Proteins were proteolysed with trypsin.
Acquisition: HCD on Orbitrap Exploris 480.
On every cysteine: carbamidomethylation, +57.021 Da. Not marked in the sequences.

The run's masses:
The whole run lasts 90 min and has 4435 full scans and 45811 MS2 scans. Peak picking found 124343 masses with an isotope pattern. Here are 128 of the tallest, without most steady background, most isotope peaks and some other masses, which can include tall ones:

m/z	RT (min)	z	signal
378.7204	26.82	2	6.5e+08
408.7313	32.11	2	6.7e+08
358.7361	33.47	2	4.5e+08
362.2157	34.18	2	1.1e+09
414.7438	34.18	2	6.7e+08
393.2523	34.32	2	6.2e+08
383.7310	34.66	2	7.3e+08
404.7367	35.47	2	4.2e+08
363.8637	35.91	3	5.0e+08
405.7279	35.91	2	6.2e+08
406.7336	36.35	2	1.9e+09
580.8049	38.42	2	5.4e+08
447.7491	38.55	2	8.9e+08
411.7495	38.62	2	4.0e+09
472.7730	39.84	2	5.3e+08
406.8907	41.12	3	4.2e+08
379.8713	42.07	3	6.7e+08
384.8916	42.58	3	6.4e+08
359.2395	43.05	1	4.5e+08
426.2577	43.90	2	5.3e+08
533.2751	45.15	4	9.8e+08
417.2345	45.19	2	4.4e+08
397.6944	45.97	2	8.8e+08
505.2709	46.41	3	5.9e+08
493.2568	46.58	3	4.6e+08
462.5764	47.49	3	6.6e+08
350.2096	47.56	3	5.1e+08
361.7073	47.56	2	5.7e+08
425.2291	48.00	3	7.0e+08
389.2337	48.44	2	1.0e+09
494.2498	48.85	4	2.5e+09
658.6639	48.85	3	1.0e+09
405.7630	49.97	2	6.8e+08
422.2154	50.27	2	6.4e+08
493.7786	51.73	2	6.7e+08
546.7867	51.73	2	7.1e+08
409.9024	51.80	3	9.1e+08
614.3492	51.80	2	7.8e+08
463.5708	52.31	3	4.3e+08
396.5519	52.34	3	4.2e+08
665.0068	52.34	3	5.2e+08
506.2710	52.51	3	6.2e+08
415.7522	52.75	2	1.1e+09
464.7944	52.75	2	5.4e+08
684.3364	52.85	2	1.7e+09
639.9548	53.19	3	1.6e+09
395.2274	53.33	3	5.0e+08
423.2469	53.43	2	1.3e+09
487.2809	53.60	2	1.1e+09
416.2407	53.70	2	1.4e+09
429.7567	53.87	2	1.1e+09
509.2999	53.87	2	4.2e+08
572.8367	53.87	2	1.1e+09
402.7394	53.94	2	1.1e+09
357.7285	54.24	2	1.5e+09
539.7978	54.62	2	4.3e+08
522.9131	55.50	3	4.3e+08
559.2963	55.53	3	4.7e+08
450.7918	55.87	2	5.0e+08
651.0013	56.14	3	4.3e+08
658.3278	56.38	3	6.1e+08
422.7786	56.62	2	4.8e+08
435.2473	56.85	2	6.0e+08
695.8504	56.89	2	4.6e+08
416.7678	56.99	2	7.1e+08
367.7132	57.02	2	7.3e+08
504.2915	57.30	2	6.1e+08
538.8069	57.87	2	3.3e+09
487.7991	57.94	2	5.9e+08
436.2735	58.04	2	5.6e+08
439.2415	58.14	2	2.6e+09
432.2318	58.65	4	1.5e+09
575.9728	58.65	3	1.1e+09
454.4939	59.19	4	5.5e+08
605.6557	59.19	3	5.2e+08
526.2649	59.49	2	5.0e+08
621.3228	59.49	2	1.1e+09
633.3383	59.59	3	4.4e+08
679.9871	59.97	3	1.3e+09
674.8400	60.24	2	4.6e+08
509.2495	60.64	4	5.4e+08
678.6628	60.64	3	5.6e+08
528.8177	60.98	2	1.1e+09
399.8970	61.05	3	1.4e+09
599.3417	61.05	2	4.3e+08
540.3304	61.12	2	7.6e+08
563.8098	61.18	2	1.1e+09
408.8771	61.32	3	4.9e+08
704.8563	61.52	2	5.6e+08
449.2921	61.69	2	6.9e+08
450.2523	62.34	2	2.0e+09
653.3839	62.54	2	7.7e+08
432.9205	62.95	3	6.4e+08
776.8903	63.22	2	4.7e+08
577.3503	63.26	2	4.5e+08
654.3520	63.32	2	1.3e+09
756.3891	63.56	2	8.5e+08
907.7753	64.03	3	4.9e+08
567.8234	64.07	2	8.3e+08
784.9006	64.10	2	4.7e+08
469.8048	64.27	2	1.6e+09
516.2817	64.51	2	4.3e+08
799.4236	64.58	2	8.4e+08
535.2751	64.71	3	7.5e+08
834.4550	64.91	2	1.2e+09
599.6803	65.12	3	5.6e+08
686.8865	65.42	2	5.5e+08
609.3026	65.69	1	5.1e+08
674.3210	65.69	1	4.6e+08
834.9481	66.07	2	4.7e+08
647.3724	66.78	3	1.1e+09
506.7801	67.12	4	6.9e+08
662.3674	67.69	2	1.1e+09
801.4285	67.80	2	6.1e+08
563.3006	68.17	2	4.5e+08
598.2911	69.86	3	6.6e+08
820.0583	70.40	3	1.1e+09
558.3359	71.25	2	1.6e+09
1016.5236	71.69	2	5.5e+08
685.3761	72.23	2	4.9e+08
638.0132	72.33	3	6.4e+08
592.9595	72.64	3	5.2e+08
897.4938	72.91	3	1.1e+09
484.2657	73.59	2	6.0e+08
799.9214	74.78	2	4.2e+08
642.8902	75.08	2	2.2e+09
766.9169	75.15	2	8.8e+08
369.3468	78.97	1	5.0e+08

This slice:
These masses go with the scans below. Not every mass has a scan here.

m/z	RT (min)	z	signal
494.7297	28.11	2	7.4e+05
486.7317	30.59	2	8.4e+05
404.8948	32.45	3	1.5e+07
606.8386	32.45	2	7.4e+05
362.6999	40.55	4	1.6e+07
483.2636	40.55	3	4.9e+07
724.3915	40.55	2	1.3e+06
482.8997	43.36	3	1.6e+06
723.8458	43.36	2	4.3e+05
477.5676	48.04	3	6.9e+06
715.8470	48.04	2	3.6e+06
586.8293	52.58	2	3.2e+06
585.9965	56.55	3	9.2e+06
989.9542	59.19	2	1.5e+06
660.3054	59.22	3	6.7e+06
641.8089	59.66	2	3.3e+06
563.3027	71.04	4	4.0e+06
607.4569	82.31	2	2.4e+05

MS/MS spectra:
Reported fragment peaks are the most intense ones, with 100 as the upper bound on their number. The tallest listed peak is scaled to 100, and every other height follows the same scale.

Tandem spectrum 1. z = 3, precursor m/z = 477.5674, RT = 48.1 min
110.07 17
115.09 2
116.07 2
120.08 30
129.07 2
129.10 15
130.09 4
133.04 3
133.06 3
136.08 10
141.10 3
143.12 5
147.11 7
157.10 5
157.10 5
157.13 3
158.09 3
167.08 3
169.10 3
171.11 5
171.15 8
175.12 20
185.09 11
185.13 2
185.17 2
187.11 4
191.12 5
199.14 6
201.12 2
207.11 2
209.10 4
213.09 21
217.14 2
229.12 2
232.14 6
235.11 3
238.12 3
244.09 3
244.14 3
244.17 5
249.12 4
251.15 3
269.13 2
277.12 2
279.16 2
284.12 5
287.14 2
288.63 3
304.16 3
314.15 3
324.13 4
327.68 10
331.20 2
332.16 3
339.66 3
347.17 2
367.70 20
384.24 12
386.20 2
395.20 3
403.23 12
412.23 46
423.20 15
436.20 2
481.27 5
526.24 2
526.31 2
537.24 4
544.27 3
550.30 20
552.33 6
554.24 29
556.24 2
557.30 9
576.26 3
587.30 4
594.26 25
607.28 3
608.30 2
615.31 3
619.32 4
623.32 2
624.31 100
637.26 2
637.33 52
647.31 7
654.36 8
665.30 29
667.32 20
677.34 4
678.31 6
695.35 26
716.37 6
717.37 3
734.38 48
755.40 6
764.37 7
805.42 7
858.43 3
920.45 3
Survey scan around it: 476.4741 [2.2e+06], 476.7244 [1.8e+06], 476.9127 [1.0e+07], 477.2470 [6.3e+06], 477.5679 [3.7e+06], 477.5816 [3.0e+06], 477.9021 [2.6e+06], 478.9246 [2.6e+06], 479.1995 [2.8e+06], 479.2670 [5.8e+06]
Peptide candidates: {"HADVMIVAGTCTR": 0.99}
Peak annotations: 110.07 is immonium H; 133.04 is immonium C(cam); 158.09 is y1-NH3; 175.12 is y1; 209.10 is b2; 269.13 is y4^2; 288.63 is y5-H2O^2; 324.13 is b3; 395.20 is a4; 423.20 is b4; 436.20 is y3; 526.24 is a5; 537.24 is y4; 554.24 is b5; 576.26 is y5-H2O; 594.26 is y5; 665.30 is y6; 667.32 is b6; 764.37 is y7

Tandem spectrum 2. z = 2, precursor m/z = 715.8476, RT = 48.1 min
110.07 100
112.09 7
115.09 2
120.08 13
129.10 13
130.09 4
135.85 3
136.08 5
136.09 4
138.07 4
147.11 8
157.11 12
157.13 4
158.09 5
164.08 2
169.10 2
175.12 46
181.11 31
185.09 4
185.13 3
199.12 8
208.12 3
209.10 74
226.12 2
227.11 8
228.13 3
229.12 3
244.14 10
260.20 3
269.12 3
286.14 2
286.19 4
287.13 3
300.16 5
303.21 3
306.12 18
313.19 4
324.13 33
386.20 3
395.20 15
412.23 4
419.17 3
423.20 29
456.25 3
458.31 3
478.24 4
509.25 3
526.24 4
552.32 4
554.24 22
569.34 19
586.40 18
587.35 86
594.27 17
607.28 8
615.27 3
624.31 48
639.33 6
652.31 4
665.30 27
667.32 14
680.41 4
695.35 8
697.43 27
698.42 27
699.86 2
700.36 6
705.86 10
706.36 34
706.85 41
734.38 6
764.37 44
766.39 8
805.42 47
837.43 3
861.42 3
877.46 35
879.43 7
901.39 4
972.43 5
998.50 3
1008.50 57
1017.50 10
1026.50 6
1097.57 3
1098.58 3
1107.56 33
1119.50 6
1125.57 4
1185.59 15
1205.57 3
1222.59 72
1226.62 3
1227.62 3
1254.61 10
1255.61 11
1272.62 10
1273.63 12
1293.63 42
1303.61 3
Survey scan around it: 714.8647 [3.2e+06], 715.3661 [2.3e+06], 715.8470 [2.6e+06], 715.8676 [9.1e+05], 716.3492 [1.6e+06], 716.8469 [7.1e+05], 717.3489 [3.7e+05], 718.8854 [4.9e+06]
The same neutral mass as scan 1, at another charge and at about the same time. The peaks in common include scan 1's b3, b4, b5, b6, y1, y5, y6 and y7.
Peptide candidates: {"HADVMIVAGTCTR": 0.99}
Peak annotations: 110.07 is immonium H; 112.09 is immonium R-NH3; 157.11 is y1-H2O; 158.09 is y1-NH3; 175.12 is y1; 181.11 is a2; 209.10 is b2; 228.13 is VAG internal; 286.14 is ADV internal; 306.12 is b3-H2O; 324.13 is b3; 395.20 is a4; 419.17 is y3-NH3; 423.20 is b4; 526.24 is a5; 554.24 is b5; 594.27 is y5; 639.33 is a6; 665.30 is y6; 667.32 is b6; 764.37 is y7; 766.39 is b7; 837.43 is b8; 877.46 is y8; 1008.50 is y9; 1107.56 is y10; 1205.57 is y11-NH3; 1222.59 is y11; 1293.63 is y12

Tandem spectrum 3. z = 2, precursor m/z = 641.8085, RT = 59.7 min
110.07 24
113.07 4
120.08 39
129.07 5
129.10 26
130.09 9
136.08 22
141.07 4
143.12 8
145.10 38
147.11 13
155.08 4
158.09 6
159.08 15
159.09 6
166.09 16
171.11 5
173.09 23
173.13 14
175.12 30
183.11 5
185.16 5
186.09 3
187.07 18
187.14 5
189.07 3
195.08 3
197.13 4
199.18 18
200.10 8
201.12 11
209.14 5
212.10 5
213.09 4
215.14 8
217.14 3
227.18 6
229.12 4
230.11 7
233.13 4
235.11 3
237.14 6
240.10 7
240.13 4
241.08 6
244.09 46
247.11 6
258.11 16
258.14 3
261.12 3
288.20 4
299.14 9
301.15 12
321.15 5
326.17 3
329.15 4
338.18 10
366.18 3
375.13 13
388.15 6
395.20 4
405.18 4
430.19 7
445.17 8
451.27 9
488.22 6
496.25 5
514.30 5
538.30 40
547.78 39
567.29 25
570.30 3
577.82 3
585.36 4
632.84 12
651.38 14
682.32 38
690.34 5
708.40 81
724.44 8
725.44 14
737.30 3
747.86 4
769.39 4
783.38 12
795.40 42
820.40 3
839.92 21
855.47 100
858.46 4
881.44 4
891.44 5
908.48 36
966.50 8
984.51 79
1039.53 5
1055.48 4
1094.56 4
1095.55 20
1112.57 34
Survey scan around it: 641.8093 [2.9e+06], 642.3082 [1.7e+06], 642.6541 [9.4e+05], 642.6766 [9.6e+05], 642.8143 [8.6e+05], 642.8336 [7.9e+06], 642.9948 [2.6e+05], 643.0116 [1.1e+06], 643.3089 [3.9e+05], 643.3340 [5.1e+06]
Peptide candidates: {"DAGMLIDATYGR": 0.95}
Peak annotations: 136.08 is immonium Y; 158.09 is y1-NH3; 159.08 is a2; 175.12 is y1; 187.07 is b2; 244.09 is b3; 375.13 is b4; 395.20 is y3; 488.22 is b5; 496.25 is y4; 567.29 is y5; 682.32 is y6; 795.40 is y7; 908.48 is y8; 1039.53 is y9

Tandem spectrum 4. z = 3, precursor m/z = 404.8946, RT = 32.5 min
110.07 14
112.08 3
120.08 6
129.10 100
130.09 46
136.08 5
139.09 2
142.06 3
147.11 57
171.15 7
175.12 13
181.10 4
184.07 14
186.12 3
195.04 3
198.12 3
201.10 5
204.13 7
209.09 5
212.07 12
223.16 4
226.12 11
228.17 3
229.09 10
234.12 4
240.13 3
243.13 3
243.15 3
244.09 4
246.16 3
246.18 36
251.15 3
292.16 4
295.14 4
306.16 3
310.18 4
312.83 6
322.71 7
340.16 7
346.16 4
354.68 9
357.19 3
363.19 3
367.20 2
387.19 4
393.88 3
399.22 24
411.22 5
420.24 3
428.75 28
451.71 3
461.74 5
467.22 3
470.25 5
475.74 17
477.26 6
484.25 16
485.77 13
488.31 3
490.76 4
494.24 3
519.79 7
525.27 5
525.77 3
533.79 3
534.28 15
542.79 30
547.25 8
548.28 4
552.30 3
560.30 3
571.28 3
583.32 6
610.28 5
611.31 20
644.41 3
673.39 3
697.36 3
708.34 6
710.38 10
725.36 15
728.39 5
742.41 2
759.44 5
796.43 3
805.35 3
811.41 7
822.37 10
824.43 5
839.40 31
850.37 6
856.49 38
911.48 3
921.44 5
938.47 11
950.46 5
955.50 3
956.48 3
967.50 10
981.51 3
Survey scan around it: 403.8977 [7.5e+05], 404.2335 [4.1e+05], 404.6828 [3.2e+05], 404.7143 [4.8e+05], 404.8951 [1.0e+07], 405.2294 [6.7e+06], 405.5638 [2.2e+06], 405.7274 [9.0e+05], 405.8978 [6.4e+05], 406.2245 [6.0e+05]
Peptide candidates: {"KNNPDRLEVK": 0.99}
Peak annotations: 129.10 is y1-H2O; 130.09 is y1-NH3; 147.11 is y1; 201.10 is NN-CO internal; 226.12 is b2-NH3; 228.17 is y2-H2O; 229.09 is NN internal; 243.13 is LE internal; 243.15 is b2; 246.18 is y2; 322.71 is y5^2; 340.16 is b3-NH3; 354.68 is b6-NH3^2; 357.19 is b3; 363.19 is b6^2; 399.22 is prec-NH3^3; 411.22 is b7-NH3^2; 420.24 is y7-NH3^2; 428.75 is y7^2; 475.74 is b8-NH3^2; 477.26 is y8-NH3^2; 484.25 is b8^2; 485.77 is y8^2; 488.31 is y4; 525.27 is b9-NH3^2; 533.79 is b9^2; 534.28 is y9-NH3^2; 542.79 is y9^2; 611.31 is PDRLE internal; 644.41 is y5; 708.34 is b6-NH3; 710.38 is PDRLEV internal; 742.41 is y6-NH3; 759.44 is y6; 856.49 is y7; 950.46 is b8-NH3; 967.50 is b8

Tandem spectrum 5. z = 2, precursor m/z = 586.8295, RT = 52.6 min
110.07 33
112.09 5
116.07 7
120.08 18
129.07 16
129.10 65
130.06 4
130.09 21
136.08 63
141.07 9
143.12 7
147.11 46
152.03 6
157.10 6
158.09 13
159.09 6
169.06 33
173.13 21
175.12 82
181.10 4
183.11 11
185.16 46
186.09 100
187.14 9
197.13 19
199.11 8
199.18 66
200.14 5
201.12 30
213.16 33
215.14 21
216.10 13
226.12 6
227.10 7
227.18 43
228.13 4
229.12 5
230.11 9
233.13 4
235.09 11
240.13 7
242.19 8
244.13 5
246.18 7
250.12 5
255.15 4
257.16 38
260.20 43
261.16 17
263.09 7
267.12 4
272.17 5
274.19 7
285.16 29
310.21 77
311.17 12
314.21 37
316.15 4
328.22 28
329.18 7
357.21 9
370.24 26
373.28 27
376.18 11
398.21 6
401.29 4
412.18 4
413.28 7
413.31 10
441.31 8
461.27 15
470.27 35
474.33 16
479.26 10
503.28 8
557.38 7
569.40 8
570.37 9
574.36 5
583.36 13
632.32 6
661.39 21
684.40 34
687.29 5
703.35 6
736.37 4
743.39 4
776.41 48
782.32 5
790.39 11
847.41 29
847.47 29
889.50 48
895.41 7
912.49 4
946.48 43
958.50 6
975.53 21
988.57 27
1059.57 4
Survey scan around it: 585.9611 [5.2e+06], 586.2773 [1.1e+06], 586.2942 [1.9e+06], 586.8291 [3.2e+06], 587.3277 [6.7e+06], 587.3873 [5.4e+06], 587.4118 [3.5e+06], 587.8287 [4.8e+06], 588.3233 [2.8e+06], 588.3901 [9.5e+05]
Peptide candidates: {"LLVGSAEQDLK": 0.99}
Peak annotations: 129.10 is y1-H2O; 130.09 is y1-NH3; 147.11 is y1; 199.18 is a2; 227.18 is b2; 242.19 is y2-H2O; 260.20 is y2; 357.21 is y3-H2O; 503.28 is y4; 632.32 is y5; 703.35 is y6; 790.39 is y7; 847.41 is y8; 946.48 is y9; 1059.57 is y10

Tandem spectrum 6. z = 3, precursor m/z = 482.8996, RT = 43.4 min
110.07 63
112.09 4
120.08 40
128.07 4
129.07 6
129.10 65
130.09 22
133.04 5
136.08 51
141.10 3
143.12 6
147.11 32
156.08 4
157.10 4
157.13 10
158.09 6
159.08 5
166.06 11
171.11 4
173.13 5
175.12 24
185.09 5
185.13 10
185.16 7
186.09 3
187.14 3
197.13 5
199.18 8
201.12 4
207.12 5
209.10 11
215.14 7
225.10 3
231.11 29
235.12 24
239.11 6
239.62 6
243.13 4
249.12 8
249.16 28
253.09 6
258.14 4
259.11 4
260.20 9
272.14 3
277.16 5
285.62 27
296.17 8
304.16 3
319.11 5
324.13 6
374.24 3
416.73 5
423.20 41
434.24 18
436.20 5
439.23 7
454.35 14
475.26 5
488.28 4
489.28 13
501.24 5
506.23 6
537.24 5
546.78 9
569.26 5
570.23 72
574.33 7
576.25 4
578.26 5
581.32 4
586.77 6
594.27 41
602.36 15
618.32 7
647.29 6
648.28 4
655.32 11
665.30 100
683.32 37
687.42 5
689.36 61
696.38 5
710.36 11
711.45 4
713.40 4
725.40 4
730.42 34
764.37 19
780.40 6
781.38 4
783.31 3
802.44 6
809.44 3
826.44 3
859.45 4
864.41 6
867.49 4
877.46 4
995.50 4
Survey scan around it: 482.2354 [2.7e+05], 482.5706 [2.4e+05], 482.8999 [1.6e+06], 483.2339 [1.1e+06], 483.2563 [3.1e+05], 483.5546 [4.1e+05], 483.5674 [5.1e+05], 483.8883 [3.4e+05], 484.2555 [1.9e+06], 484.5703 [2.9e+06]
Relative to scan 2, this peptide measures about 16.00 Da heavier. Recurring here: that scan's b2, b3, b4, y1, y5, y6, y7 and y8. Shifted by that mass: that scan's b5 to 570.23, b6 to 683.32.
Peptide candidates: {"HADVM[+15.9949]IVAGTCTR": 0.99}
Peak annotations: 110.07 is immonium H; 112.09 is immonium R-NH3; 133.04 is immonium C(cam); 158.09 is y1-NH3; 175.12 is y1; 209.10 is b2; 285.62 is b5^2; 324.13 is b3; 423.20 is b4; 436.20 is y3; 439.23 is y8^2; 506.23 is b5-CH4SO; 537.24 is y4; 570.23 is b5; 576.25 is y5-H2O; 594.27 is y5; 647.29 is y6-H2O; 648.28 is y6-NH3; 655.32 is y12^2; 665.30 is y6; 683.32 is b6; 764.37 is y7; 859.45 is y8-H2O; 877.46 is y8

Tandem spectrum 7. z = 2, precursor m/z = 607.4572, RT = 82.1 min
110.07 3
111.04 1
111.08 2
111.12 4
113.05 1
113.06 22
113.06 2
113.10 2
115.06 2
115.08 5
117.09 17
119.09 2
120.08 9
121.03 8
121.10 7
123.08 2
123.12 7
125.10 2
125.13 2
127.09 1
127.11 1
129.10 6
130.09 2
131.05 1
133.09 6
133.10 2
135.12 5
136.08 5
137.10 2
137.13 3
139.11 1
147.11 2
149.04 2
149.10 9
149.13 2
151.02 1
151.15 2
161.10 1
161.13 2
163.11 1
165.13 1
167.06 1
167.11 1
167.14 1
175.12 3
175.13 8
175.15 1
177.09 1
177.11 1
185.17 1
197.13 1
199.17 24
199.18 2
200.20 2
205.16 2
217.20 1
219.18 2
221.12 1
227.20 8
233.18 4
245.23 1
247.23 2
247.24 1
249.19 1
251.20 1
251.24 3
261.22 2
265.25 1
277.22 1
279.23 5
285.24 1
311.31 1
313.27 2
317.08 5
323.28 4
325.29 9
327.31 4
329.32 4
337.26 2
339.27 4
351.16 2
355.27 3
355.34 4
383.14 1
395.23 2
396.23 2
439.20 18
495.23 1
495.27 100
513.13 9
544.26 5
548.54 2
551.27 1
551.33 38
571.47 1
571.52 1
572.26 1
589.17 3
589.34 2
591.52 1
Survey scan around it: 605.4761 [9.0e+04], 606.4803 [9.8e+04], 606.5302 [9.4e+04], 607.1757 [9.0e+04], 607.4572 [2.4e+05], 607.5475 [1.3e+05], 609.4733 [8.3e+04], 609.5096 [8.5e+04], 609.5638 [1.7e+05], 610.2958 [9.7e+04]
Peptide candidates: unidentified

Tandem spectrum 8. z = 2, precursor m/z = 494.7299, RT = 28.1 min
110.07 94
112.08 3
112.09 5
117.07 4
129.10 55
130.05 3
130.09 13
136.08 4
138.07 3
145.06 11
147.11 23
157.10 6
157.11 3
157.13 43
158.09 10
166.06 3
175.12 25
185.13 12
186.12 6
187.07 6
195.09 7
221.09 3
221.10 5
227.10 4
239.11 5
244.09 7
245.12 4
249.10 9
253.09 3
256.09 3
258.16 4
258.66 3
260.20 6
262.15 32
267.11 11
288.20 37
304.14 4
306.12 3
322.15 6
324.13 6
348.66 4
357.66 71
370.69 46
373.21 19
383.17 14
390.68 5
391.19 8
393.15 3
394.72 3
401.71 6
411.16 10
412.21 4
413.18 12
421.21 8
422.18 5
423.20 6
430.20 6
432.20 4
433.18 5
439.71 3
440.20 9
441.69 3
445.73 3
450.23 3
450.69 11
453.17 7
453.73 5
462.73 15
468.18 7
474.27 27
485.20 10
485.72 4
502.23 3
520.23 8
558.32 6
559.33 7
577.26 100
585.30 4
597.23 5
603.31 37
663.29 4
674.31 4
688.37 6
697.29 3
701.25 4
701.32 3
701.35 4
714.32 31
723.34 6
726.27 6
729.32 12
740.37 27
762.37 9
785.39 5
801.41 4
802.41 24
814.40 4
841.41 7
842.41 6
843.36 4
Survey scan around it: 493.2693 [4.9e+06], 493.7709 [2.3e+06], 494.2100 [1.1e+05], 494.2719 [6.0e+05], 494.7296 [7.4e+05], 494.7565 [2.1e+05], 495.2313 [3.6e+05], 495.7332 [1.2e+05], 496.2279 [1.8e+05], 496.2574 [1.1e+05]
Peptide candidates: {"M[+15.9949]THEGEIR": 0.99}
Peak annotations: 110.07 is immonium H; 112.09 is immonium R-NH3; 157.11 is y1-H2O; 158.09 is y1-NH3; 175.12 is y1; 221.09 is a2; 288.20 is y2; 306.12 is HEG-H2O internal; 322.15 is b3-CH4SO; 324.13 is HEG internal; 370.69 is y6^2; 412.21 is y7-H2O^2; 421.21 is y7^2; 453.17 is HEGE internal; 462.73 is prec-CH4SO^2; 474.27 is y4; 585.30 is y5-H2O; 603.31 is y5; 701.25 is b6; 723.34 is y6-NH3; 740.37 is y6; 841.41 is y7

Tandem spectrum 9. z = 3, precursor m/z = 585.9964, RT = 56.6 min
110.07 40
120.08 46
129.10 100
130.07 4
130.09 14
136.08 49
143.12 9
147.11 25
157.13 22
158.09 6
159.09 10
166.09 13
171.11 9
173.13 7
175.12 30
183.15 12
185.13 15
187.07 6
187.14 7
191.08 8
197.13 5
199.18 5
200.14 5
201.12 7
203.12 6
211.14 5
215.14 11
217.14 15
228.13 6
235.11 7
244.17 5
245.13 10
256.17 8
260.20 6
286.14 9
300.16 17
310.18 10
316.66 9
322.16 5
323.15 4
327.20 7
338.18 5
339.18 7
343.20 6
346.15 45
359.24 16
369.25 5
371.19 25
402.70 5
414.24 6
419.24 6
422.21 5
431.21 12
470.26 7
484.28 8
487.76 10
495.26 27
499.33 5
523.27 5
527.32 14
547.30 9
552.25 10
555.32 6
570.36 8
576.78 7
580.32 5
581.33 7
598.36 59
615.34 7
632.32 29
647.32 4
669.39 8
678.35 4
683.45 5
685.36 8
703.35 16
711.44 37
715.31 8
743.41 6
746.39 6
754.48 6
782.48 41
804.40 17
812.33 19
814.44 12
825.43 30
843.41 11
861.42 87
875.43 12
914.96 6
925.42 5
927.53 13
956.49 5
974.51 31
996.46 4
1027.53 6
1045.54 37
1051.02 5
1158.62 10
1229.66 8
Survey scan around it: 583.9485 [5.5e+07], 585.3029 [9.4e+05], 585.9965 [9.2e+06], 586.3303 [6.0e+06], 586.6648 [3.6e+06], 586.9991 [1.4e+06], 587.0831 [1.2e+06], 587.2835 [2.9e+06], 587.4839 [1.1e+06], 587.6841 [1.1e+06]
Peptide candidates: {"KVDALAIAIGTAHGQYK": 0.99}
Peak annotations: 110.07 is immonium H; 129.10 is y1-H2O; 130.09 is y1-NH3; 136.08 is immonium Y; 143.12 is IG-CO internal; 147.11 is y1; 157.13 is AL-CO internal; 171.11 is IG internal; 185.13 is AL internal; 187.07 is DA internal; 211.14 is b2-NH3; 256.17 is ALA internal; 286.14 is VDA internal; 300.16 is DAL internal; 310.18 is y2; 316.66 is y5^2; 323.15 is HGQ internal; 343.20 is b3; 369.25 is ALAI internal; 371.19 is DALA internal; 402.70 is y7^2; 414.24 is b4; 422.21 is y8-H2O^2; 431.21 is y8^2; 487.76 is y9^2; 495.26 is y4; 499.33 is a5; 523.27 is y10^2; 527.32 is b5; 570.36 is a6; 580.32 is prec-NH3^3; 581.33 is b6-NH3; 598.36 is b6; 632.32 is y5; 683.45 is a7; 703.35 is y6; 711.44 is b7; 754.48 is a8; 782.48 is b8; 804.40 is y7; 814.44 is y16^2; 843.41 is y8-H2O; 861.42 is y8; 956.49 is y9-H2O; 974.51 is y9; 1027.53 is y10-H2O; 1045.54 is y10; 1158.62 is y11; 1229.66 is y12

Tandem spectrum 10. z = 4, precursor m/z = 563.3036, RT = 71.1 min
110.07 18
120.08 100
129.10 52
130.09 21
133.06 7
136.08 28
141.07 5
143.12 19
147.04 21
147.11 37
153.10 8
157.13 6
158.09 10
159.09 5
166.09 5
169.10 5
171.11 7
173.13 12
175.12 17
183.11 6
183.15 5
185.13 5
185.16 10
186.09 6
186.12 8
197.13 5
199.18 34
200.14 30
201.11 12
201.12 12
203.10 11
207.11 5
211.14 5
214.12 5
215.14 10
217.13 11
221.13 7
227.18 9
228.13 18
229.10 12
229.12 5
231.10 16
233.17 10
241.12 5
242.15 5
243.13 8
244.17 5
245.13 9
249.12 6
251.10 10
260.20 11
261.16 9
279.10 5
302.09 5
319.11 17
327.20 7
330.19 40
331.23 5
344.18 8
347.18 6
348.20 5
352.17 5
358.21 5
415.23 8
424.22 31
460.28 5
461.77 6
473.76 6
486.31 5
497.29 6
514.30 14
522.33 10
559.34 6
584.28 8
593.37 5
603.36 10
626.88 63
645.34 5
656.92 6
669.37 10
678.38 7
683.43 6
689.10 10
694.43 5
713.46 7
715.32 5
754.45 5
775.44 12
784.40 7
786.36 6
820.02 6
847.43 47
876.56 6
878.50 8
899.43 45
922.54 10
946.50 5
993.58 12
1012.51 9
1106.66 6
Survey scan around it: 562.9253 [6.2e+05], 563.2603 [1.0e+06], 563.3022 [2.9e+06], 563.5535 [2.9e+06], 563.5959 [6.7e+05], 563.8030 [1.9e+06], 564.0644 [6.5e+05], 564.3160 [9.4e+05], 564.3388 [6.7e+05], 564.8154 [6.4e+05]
Peptide candidates: {"PFIGVVNSFTELVPGHMHLR": 0.90}
Peak annotations: 110.07 is immonium H; 120.08 is immonium F; 158.09 is y1-NH3; 175.12 is y1; 217.13 is a2; 245.13 is b2; 344.18 is TEL internal; 347.18 is y5^2; 358.21 is b3; 415.23 is b4; 424.22 is y7^2; 473.76 is y8^2; 486.31 is a5; 514.30 is b5; 645.34 is y11^2; 847.43 is y7; 946.50 is y8

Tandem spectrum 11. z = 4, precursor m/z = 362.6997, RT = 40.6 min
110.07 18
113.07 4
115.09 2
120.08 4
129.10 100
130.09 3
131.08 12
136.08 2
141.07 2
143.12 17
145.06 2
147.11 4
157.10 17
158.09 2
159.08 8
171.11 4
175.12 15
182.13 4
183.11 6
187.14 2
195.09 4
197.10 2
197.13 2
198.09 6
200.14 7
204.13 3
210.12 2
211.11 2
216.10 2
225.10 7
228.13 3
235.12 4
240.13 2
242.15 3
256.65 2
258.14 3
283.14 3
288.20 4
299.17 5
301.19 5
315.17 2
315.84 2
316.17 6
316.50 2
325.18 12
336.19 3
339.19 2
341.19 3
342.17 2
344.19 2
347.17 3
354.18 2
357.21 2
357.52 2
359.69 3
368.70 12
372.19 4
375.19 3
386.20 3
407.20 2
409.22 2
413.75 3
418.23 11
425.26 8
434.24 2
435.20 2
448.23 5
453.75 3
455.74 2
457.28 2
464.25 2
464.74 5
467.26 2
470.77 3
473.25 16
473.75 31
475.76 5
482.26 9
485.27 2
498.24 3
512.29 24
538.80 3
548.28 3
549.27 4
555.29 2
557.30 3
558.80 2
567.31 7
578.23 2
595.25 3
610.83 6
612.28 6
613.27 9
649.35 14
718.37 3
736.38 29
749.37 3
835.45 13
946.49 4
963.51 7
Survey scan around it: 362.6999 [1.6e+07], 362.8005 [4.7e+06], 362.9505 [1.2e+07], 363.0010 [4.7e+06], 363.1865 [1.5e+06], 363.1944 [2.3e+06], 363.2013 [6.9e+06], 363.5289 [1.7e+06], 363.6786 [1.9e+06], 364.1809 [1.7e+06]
Peptide candidates: {"GVASGIQVSHSHIR": 0.99}
Peak annotations: 110.07 is immonium H; 129.10 is a2; 131.08 is AS-CO internal; 141.07 is AS-H2O internal; 143.12 is VA-CO internal; 145.06 is SG internal; 157.10 is b2; 158.09 is y1-NH3; 159.08 is AS internal; 171.11 is VA internal; 175.12 is y1; 197.10 is SH-CO internal; 198.09 is ASG-H2O internal; 200.14 is a3; 210.12 is b3-H2O; 216.10 is ASG internal; 225.10 is SH internal; 228.13 is b3; 240.13 is VAS-H2O internal; 242.15 is IQ internal; 256.65 is y4^2; 258.14 is VAS internal; 288.20 is y2; 299.17 is GIQ internal; 315.17 is b4; 316.17 is y5-H2O^2; 325.18 is y5^2; 344.19 is a5; 354.18 is b5-H2O; 359.69 is y6-H2O^2; 368.70 is y6^2; 372.19 is b5; 386.20 is SGIQ internal; 409.22 is y7-H2O^2; 418.23 is y7^2; 425.26 is y3; 457.28 is a6; 464.25 is y13^3; 467.26 is b6-H2O; 473.25 is y8-H2O^2; 473.75 is y8-NH3^2; 482.26 is y8^2; 485.27 is b6; 512.29 is y4; 538.80 is y9^2; 558.80 is y10-NH3^2; 567.31 is y10^2; 610.83 is y11^2; 649.35 is y5; 718.37 is y6-H2O; 736.38 is y6; 835.45 is y7; 946.49 is y8-NH3; 963.51 is y8

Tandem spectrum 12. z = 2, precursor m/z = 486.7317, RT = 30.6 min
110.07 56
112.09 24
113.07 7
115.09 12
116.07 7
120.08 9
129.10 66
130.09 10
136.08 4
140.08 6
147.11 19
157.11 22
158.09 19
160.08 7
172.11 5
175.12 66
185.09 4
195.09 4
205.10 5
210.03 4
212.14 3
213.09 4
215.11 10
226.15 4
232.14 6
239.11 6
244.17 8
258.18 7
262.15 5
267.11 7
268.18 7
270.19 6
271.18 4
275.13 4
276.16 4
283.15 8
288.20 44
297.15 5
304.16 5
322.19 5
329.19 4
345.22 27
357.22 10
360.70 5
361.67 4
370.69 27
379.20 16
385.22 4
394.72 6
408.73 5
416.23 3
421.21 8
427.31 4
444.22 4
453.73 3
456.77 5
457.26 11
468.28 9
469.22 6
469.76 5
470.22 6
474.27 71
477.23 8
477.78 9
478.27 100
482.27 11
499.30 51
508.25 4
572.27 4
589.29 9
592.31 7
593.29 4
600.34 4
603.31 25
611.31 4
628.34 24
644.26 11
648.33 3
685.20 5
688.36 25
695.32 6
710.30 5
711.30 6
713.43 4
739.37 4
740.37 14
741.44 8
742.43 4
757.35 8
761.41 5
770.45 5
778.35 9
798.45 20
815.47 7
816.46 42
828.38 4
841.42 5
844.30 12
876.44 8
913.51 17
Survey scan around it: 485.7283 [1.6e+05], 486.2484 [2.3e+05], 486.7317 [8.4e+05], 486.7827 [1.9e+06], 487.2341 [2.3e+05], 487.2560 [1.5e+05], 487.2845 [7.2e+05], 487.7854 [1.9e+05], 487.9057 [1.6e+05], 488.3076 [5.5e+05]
Compared with scan 8, the neutral mass is about 16.00 Da lighter. The peaks in common include that scan's y1, y2, y4, y5, y6, y6^2, y7 and y7^2.
Peptide candidates: {"MTHEGEIR": 0.99}
Peak annotations: 110.07 is immonium H; 112.09 is immonium R-NH3; 157.11 is y1-H2O; 158.09 is y1-NH3; 175.12 is y1; 205.10 is a2; 270.19 is y2-H2O; 271.18 is y2-NH3; 288.20 is y2; 370.69 is y6^2; 421.21 is y7^2; 474.27 is y4; 603.31 is y5; 740.37 is y6; 841.42 is y7

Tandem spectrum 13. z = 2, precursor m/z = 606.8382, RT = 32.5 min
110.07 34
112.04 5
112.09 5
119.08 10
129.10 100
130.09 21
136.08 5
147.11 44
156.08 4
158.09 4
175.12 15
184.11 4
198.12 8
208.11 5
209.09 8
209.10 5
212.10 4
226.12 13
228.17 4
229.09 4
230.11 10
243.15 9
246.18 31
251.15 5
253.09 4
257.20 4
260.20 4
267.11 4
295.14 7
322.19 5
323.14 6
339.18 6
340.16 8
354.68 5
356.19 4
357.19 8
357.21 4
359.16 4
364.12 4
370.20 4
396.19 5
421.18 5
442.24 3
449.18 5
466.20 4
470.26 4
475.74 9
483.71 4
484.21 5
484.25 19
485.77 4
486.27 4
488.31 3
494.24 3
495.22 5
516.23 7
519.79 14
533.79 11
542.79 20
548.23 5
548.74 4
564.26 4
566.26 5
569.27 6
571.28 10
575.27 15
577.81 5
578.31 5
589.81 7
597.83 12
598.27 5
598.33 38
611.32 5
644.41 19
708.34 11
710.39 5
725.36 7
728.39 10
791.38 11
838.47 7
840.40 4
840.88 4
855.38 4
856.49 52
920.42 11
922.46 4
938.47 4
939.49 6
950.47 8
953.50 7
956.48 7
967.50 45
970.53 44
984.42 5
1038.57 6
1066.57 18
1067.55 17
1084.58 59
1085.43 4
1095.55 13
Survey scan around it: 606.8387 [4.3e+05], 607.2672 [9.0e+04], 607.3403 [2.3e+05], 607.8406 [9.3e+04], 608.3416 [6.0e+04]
The same neutral mass as scan 4, at another charge and at about the same time. Recurring here: that scan's b9^2, y1, y2, y4, y5, y7, y8^2 and y9^2.
Peptide candidates: {"KNNPDRLEVK": 0.99}
Peak annotations: 112.09 is immonium R-NH3; 129.10 is y1-H2O; 130.09 is y1-NH3; 147.11 is y1; 184.11 is NP-CO internal; 212.10 is NP internal; 226.12 is b2-NH3; 228.17 is y2-H2O; 229.09 is NN internal; 243.15 is b2; 246.18 is y2; 339.18 is b3-H2O; 340.16 is b3-NH3; 354.68 is b6-NH3^2; 357.19 is b3; 357.21 is y3-H2O; 475.74 is b8-NH3^2; 484.25 is b8^2; 485.77 is y8^2; 486.27 is y8^2+i; 488.31 is y4; 533.79 is b9^2; 542.79 is y9^2; 569.27 is b5; 597.83 is prec-H2O^2; 598.33 is prec-NH3^2; 611.32 is PDRLE internal; 644.41 is y5; 708.34 is b6-NH3; 710.39 is PDRLEV internal; 725.36 is b6; 856.49 is y7; 950.47 is b8-NH3; 953.50 is y8-NH3; 967.50 is b8; 970.53 is y8; 1038.57 is a9; 1066.57 is b9; 1067.55 is y9-NH3; 1084.58 is y9

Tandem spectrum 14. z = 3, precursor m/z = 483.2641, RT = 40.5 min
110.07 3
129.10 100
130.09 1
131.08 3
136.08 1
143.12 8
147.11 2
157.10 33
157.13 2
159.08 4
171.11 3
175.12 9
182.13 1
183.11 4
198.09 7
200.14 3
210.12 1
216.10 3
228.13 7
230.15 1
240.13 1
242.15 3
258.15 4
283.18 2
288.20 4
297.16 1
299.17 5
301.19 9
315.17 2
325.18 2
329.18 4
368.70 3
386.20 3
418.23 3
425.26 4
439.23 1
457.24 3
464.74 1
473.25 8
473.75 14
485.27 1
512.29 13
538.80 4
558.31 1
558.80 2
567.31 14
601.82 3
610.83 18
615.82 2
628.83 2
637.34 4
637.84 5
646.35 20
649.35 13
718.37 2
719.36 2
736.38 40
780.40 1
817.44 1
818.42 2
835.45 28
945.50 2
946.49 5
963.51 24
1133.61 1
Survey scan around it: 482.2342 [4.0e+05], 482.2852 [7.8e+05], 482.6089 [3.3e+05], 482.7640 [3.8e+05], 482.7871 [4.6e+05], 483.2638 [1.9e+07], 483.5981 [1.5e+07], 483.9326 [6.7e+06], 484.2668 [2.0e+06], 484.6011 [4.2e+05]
Same neutral mass as scan 11, at another charge and at about the same time. Recurring here: that scan's y6, y6^2, y7, y7^2, y8, y9^2, y10^2 and y11^2.
Peptide candidates: {"GVASGIQVSHSHIR": 0.99}
Peak annotations: 110.07 is immonium H; 129.10 is a2; 131.08 is AS-CO internal; 143.12 is VA-CO internal; 157.10 is b2; 159.08 is AS internal; 171.11 is VA internal; 175.12 is y1; 198.09 is ASG-H2O internal; 200.14 is a3; 210.12 is b3-H2O; 216.10 is ASG internal; 228.13 is b3; 240.13 is VAS-H2O internal; 242.15 is IQ internal; 258.15 is VAS internal; 288.20 is y2; 297.16 is b4-H2O; 299.17 is GIQ internal; 315.17 is b4; 325.18 is y5^2; 329.18 is ASGI internal; 368.70 is y6^2; 386.20 is SGIQ internal; 418.23 is y7^2; 425.26 is y3; 473.25 is y8-H2O^2; 473.75 is y8-NH3^2; 485.27 is b6; 512.29 is y4; 538.80 is y9^2; 558.31 is y10-H2O^2; 558.80 is y10-NH3^2; 567.31 is y10^2; 601.82 is y11-H2O^2; 610.83 is y11^2; 637.34 is b13^2; 637.84 is b13^2+i; 646.35 is y12^2; 649.35 is y5; 718.37 is y6-H2O; 719.36 is y6-NH3; 736.38 is y6; 817.44 is y7-H2O; 818.42 is y7-NH3; 835.45 is y7; 945.50 is y8-H2O; 946.49 is y8-NH3; 963.51 is y8; 1133.61 is y10

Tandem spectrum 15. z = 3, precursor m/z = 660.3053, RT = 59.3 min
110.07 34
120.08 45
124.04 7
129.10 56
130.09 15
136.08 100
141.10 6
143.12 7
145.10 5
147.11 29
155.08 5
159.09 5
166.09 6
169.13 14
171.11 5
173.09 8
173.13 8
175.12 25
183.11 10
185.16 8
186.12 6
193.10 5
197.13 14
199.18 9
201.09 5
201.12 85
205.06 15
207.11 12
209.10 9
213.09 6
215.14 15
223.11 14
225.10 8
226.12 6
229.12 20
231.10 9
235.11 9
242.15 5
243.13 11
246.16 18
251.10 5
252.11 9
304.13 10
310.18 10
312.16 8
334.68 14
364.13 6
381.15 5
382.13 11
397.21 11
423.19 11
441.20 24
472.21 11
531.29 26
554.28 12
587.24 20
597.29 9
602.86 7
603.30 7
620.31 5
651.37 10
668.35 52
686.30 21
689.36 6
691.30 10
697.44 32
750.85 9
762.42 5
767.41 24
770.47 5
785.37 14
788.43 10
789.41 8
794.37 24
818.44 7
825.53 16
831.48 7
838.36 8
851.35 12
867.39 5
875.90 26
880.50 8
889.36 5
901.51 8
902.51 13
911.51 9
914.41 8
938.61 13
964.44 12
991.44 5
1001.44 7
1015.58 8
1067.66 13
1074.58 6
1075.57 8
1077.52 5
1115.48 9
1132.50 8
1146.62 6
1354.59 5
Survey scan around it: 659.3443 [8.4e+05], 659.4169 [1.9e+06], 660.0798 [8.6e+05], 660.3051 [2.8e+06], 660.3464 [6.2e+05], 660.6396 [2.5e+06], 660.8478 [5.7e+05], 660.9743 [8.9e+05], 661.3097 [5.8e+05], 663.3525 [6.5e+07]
Peptide candidates: {"DLYSFDRDEAGLAESYK": 0.90}
Peak annotations: 120.08 is immonium F; 129.10 is y1-H2O; 130.09 is y1-NH3; 136.08 is immonium Y; 147.11 is y1; 201.12 is a2; 229.12 is b2; 242.15 is AGL internal; 310.18 is y2; 397.21 is y3; 597.29 is y5; 750.85 is y13^2; 794.37 is y14^2; 867.39 is y15-NH3^2; 875.90 is y15^2

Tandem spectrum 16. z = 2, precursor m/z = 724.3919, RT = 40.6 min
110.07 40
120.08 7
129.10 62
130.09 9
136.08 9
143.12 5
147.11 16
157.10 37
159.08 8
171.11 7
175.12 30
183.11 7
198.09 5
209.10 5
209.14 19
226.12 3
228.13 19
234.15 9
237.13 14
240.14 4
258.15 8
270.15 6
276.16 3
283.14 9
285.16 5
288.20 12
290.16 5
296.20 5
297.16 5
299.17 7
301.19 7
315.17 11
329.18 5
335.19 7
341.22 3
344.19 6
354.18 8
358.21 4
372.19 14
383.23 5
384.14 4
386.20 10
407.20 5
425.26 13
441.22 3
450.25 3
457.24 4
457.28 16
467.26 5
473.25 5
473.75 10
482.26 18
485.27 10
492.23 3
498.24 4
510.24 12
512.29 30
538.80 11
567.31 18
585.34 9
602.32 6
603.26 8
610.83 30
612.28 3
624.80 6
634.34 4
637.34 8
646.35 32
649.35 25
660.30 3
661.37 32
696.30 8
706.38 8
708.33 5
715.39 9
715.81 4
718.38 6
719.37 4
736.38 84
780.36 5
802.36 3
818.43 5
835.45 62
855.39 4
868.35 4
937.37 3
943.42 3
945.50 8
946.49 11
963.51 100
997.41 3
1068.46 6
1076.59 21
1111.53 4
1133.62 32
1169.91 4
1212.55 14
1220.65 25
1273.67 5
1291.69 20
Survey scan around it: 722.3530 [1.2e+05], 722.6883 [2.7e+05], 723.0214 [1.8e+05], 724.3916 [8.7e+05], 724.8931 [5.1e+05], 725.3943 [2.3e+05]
The same neutral mass as scan 11, in a different charge state and at about the same time. Recurring here: scan 11's y5, y6, y7, y8, y8^2, y9^2, y10^2 and y11^2.
Peptide candidates: {"GVASGIQVSHSHIR": 0.99}
Peak annotations: 110.07 is immonium H; 129.10 is a2; 143.12 is VA-CO internal; 157.10 is b2; 159.08 is AS internal; 171.11 is VA internal; 175.12 is y1; 228.13 is b3; 240.14 is VAS-H2O internal; 258.15 is VAS internal; 288.20 is y2; 297.16 is b4-H2O; 299.17 is GIQ internal; 315.17 is b4; 329.18 is ASGI internal; 341.22 is IQV internal; 344.19 is a5; 354.18 is b5-H2O; 372.19 is b5; 386.20 is SGIQ internal; 425.26 is y3; 457.28 is a6; 467.26 is b6-H2O; 473.25 is y8-H2O^2; 473.75 is y8-NH3^2; 482.26 is y8^2; 485.27 is b6; 512.29 is y4; 538.80 is y9^2; 567.31 is y10^2; 610.83 is y11^2; 637.34 is b13^2; 646.35 is y12^2; 649.35 is y5; 715.39 is prec-H2O^2; 718.38 is y6-H2O; 736.38 is y6; 818.43 is y7-NH3; 835.45 is y7; 945.50 is y8-H2O; 946.49 is y8-NH3; 963.51 is y8; 1076.59 is y9; 1133.62 is y10; 1220.65 is y11; 1273.67 is b13; 1291.69 is y12

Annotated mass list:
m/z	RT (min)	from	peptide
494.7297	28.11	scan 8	M[+15.9949]THEGEIR
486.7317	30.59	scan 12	MTHEGEIR
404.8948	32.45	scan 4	KNNPDRLEVK
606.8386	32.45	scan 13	KNNPDRLEVK
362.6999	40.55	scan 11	GVASGIQVSHSHIR
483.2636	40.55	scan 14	GVASGIQVSHSHIR
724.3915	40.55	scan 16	GVASGIQVSHSHIR
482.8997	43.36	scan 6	HADVM[+15.9949]IVAGTCTR
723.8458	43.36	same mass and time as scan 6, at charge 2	HADVM[+15.9949]IVAGTCTR
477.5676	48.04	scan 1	HADVMIVAGTCTR
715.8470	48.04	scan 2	HADVMIVAGTCTR
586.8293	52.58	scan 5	LLVGSAEQDLK
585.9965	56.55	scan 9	KVDALAIAIGTAHGQYK
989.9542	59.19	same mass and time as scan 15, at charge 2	DLYSFDRDEAGLAESYK
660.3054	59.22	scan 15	DLYSFDRDEAGLAESYK
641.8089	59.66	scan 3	DAGMLIDATYGR
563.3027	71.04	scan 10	PFIGVVNSFTELVPGHMHLR
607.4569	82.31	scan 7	unlabelled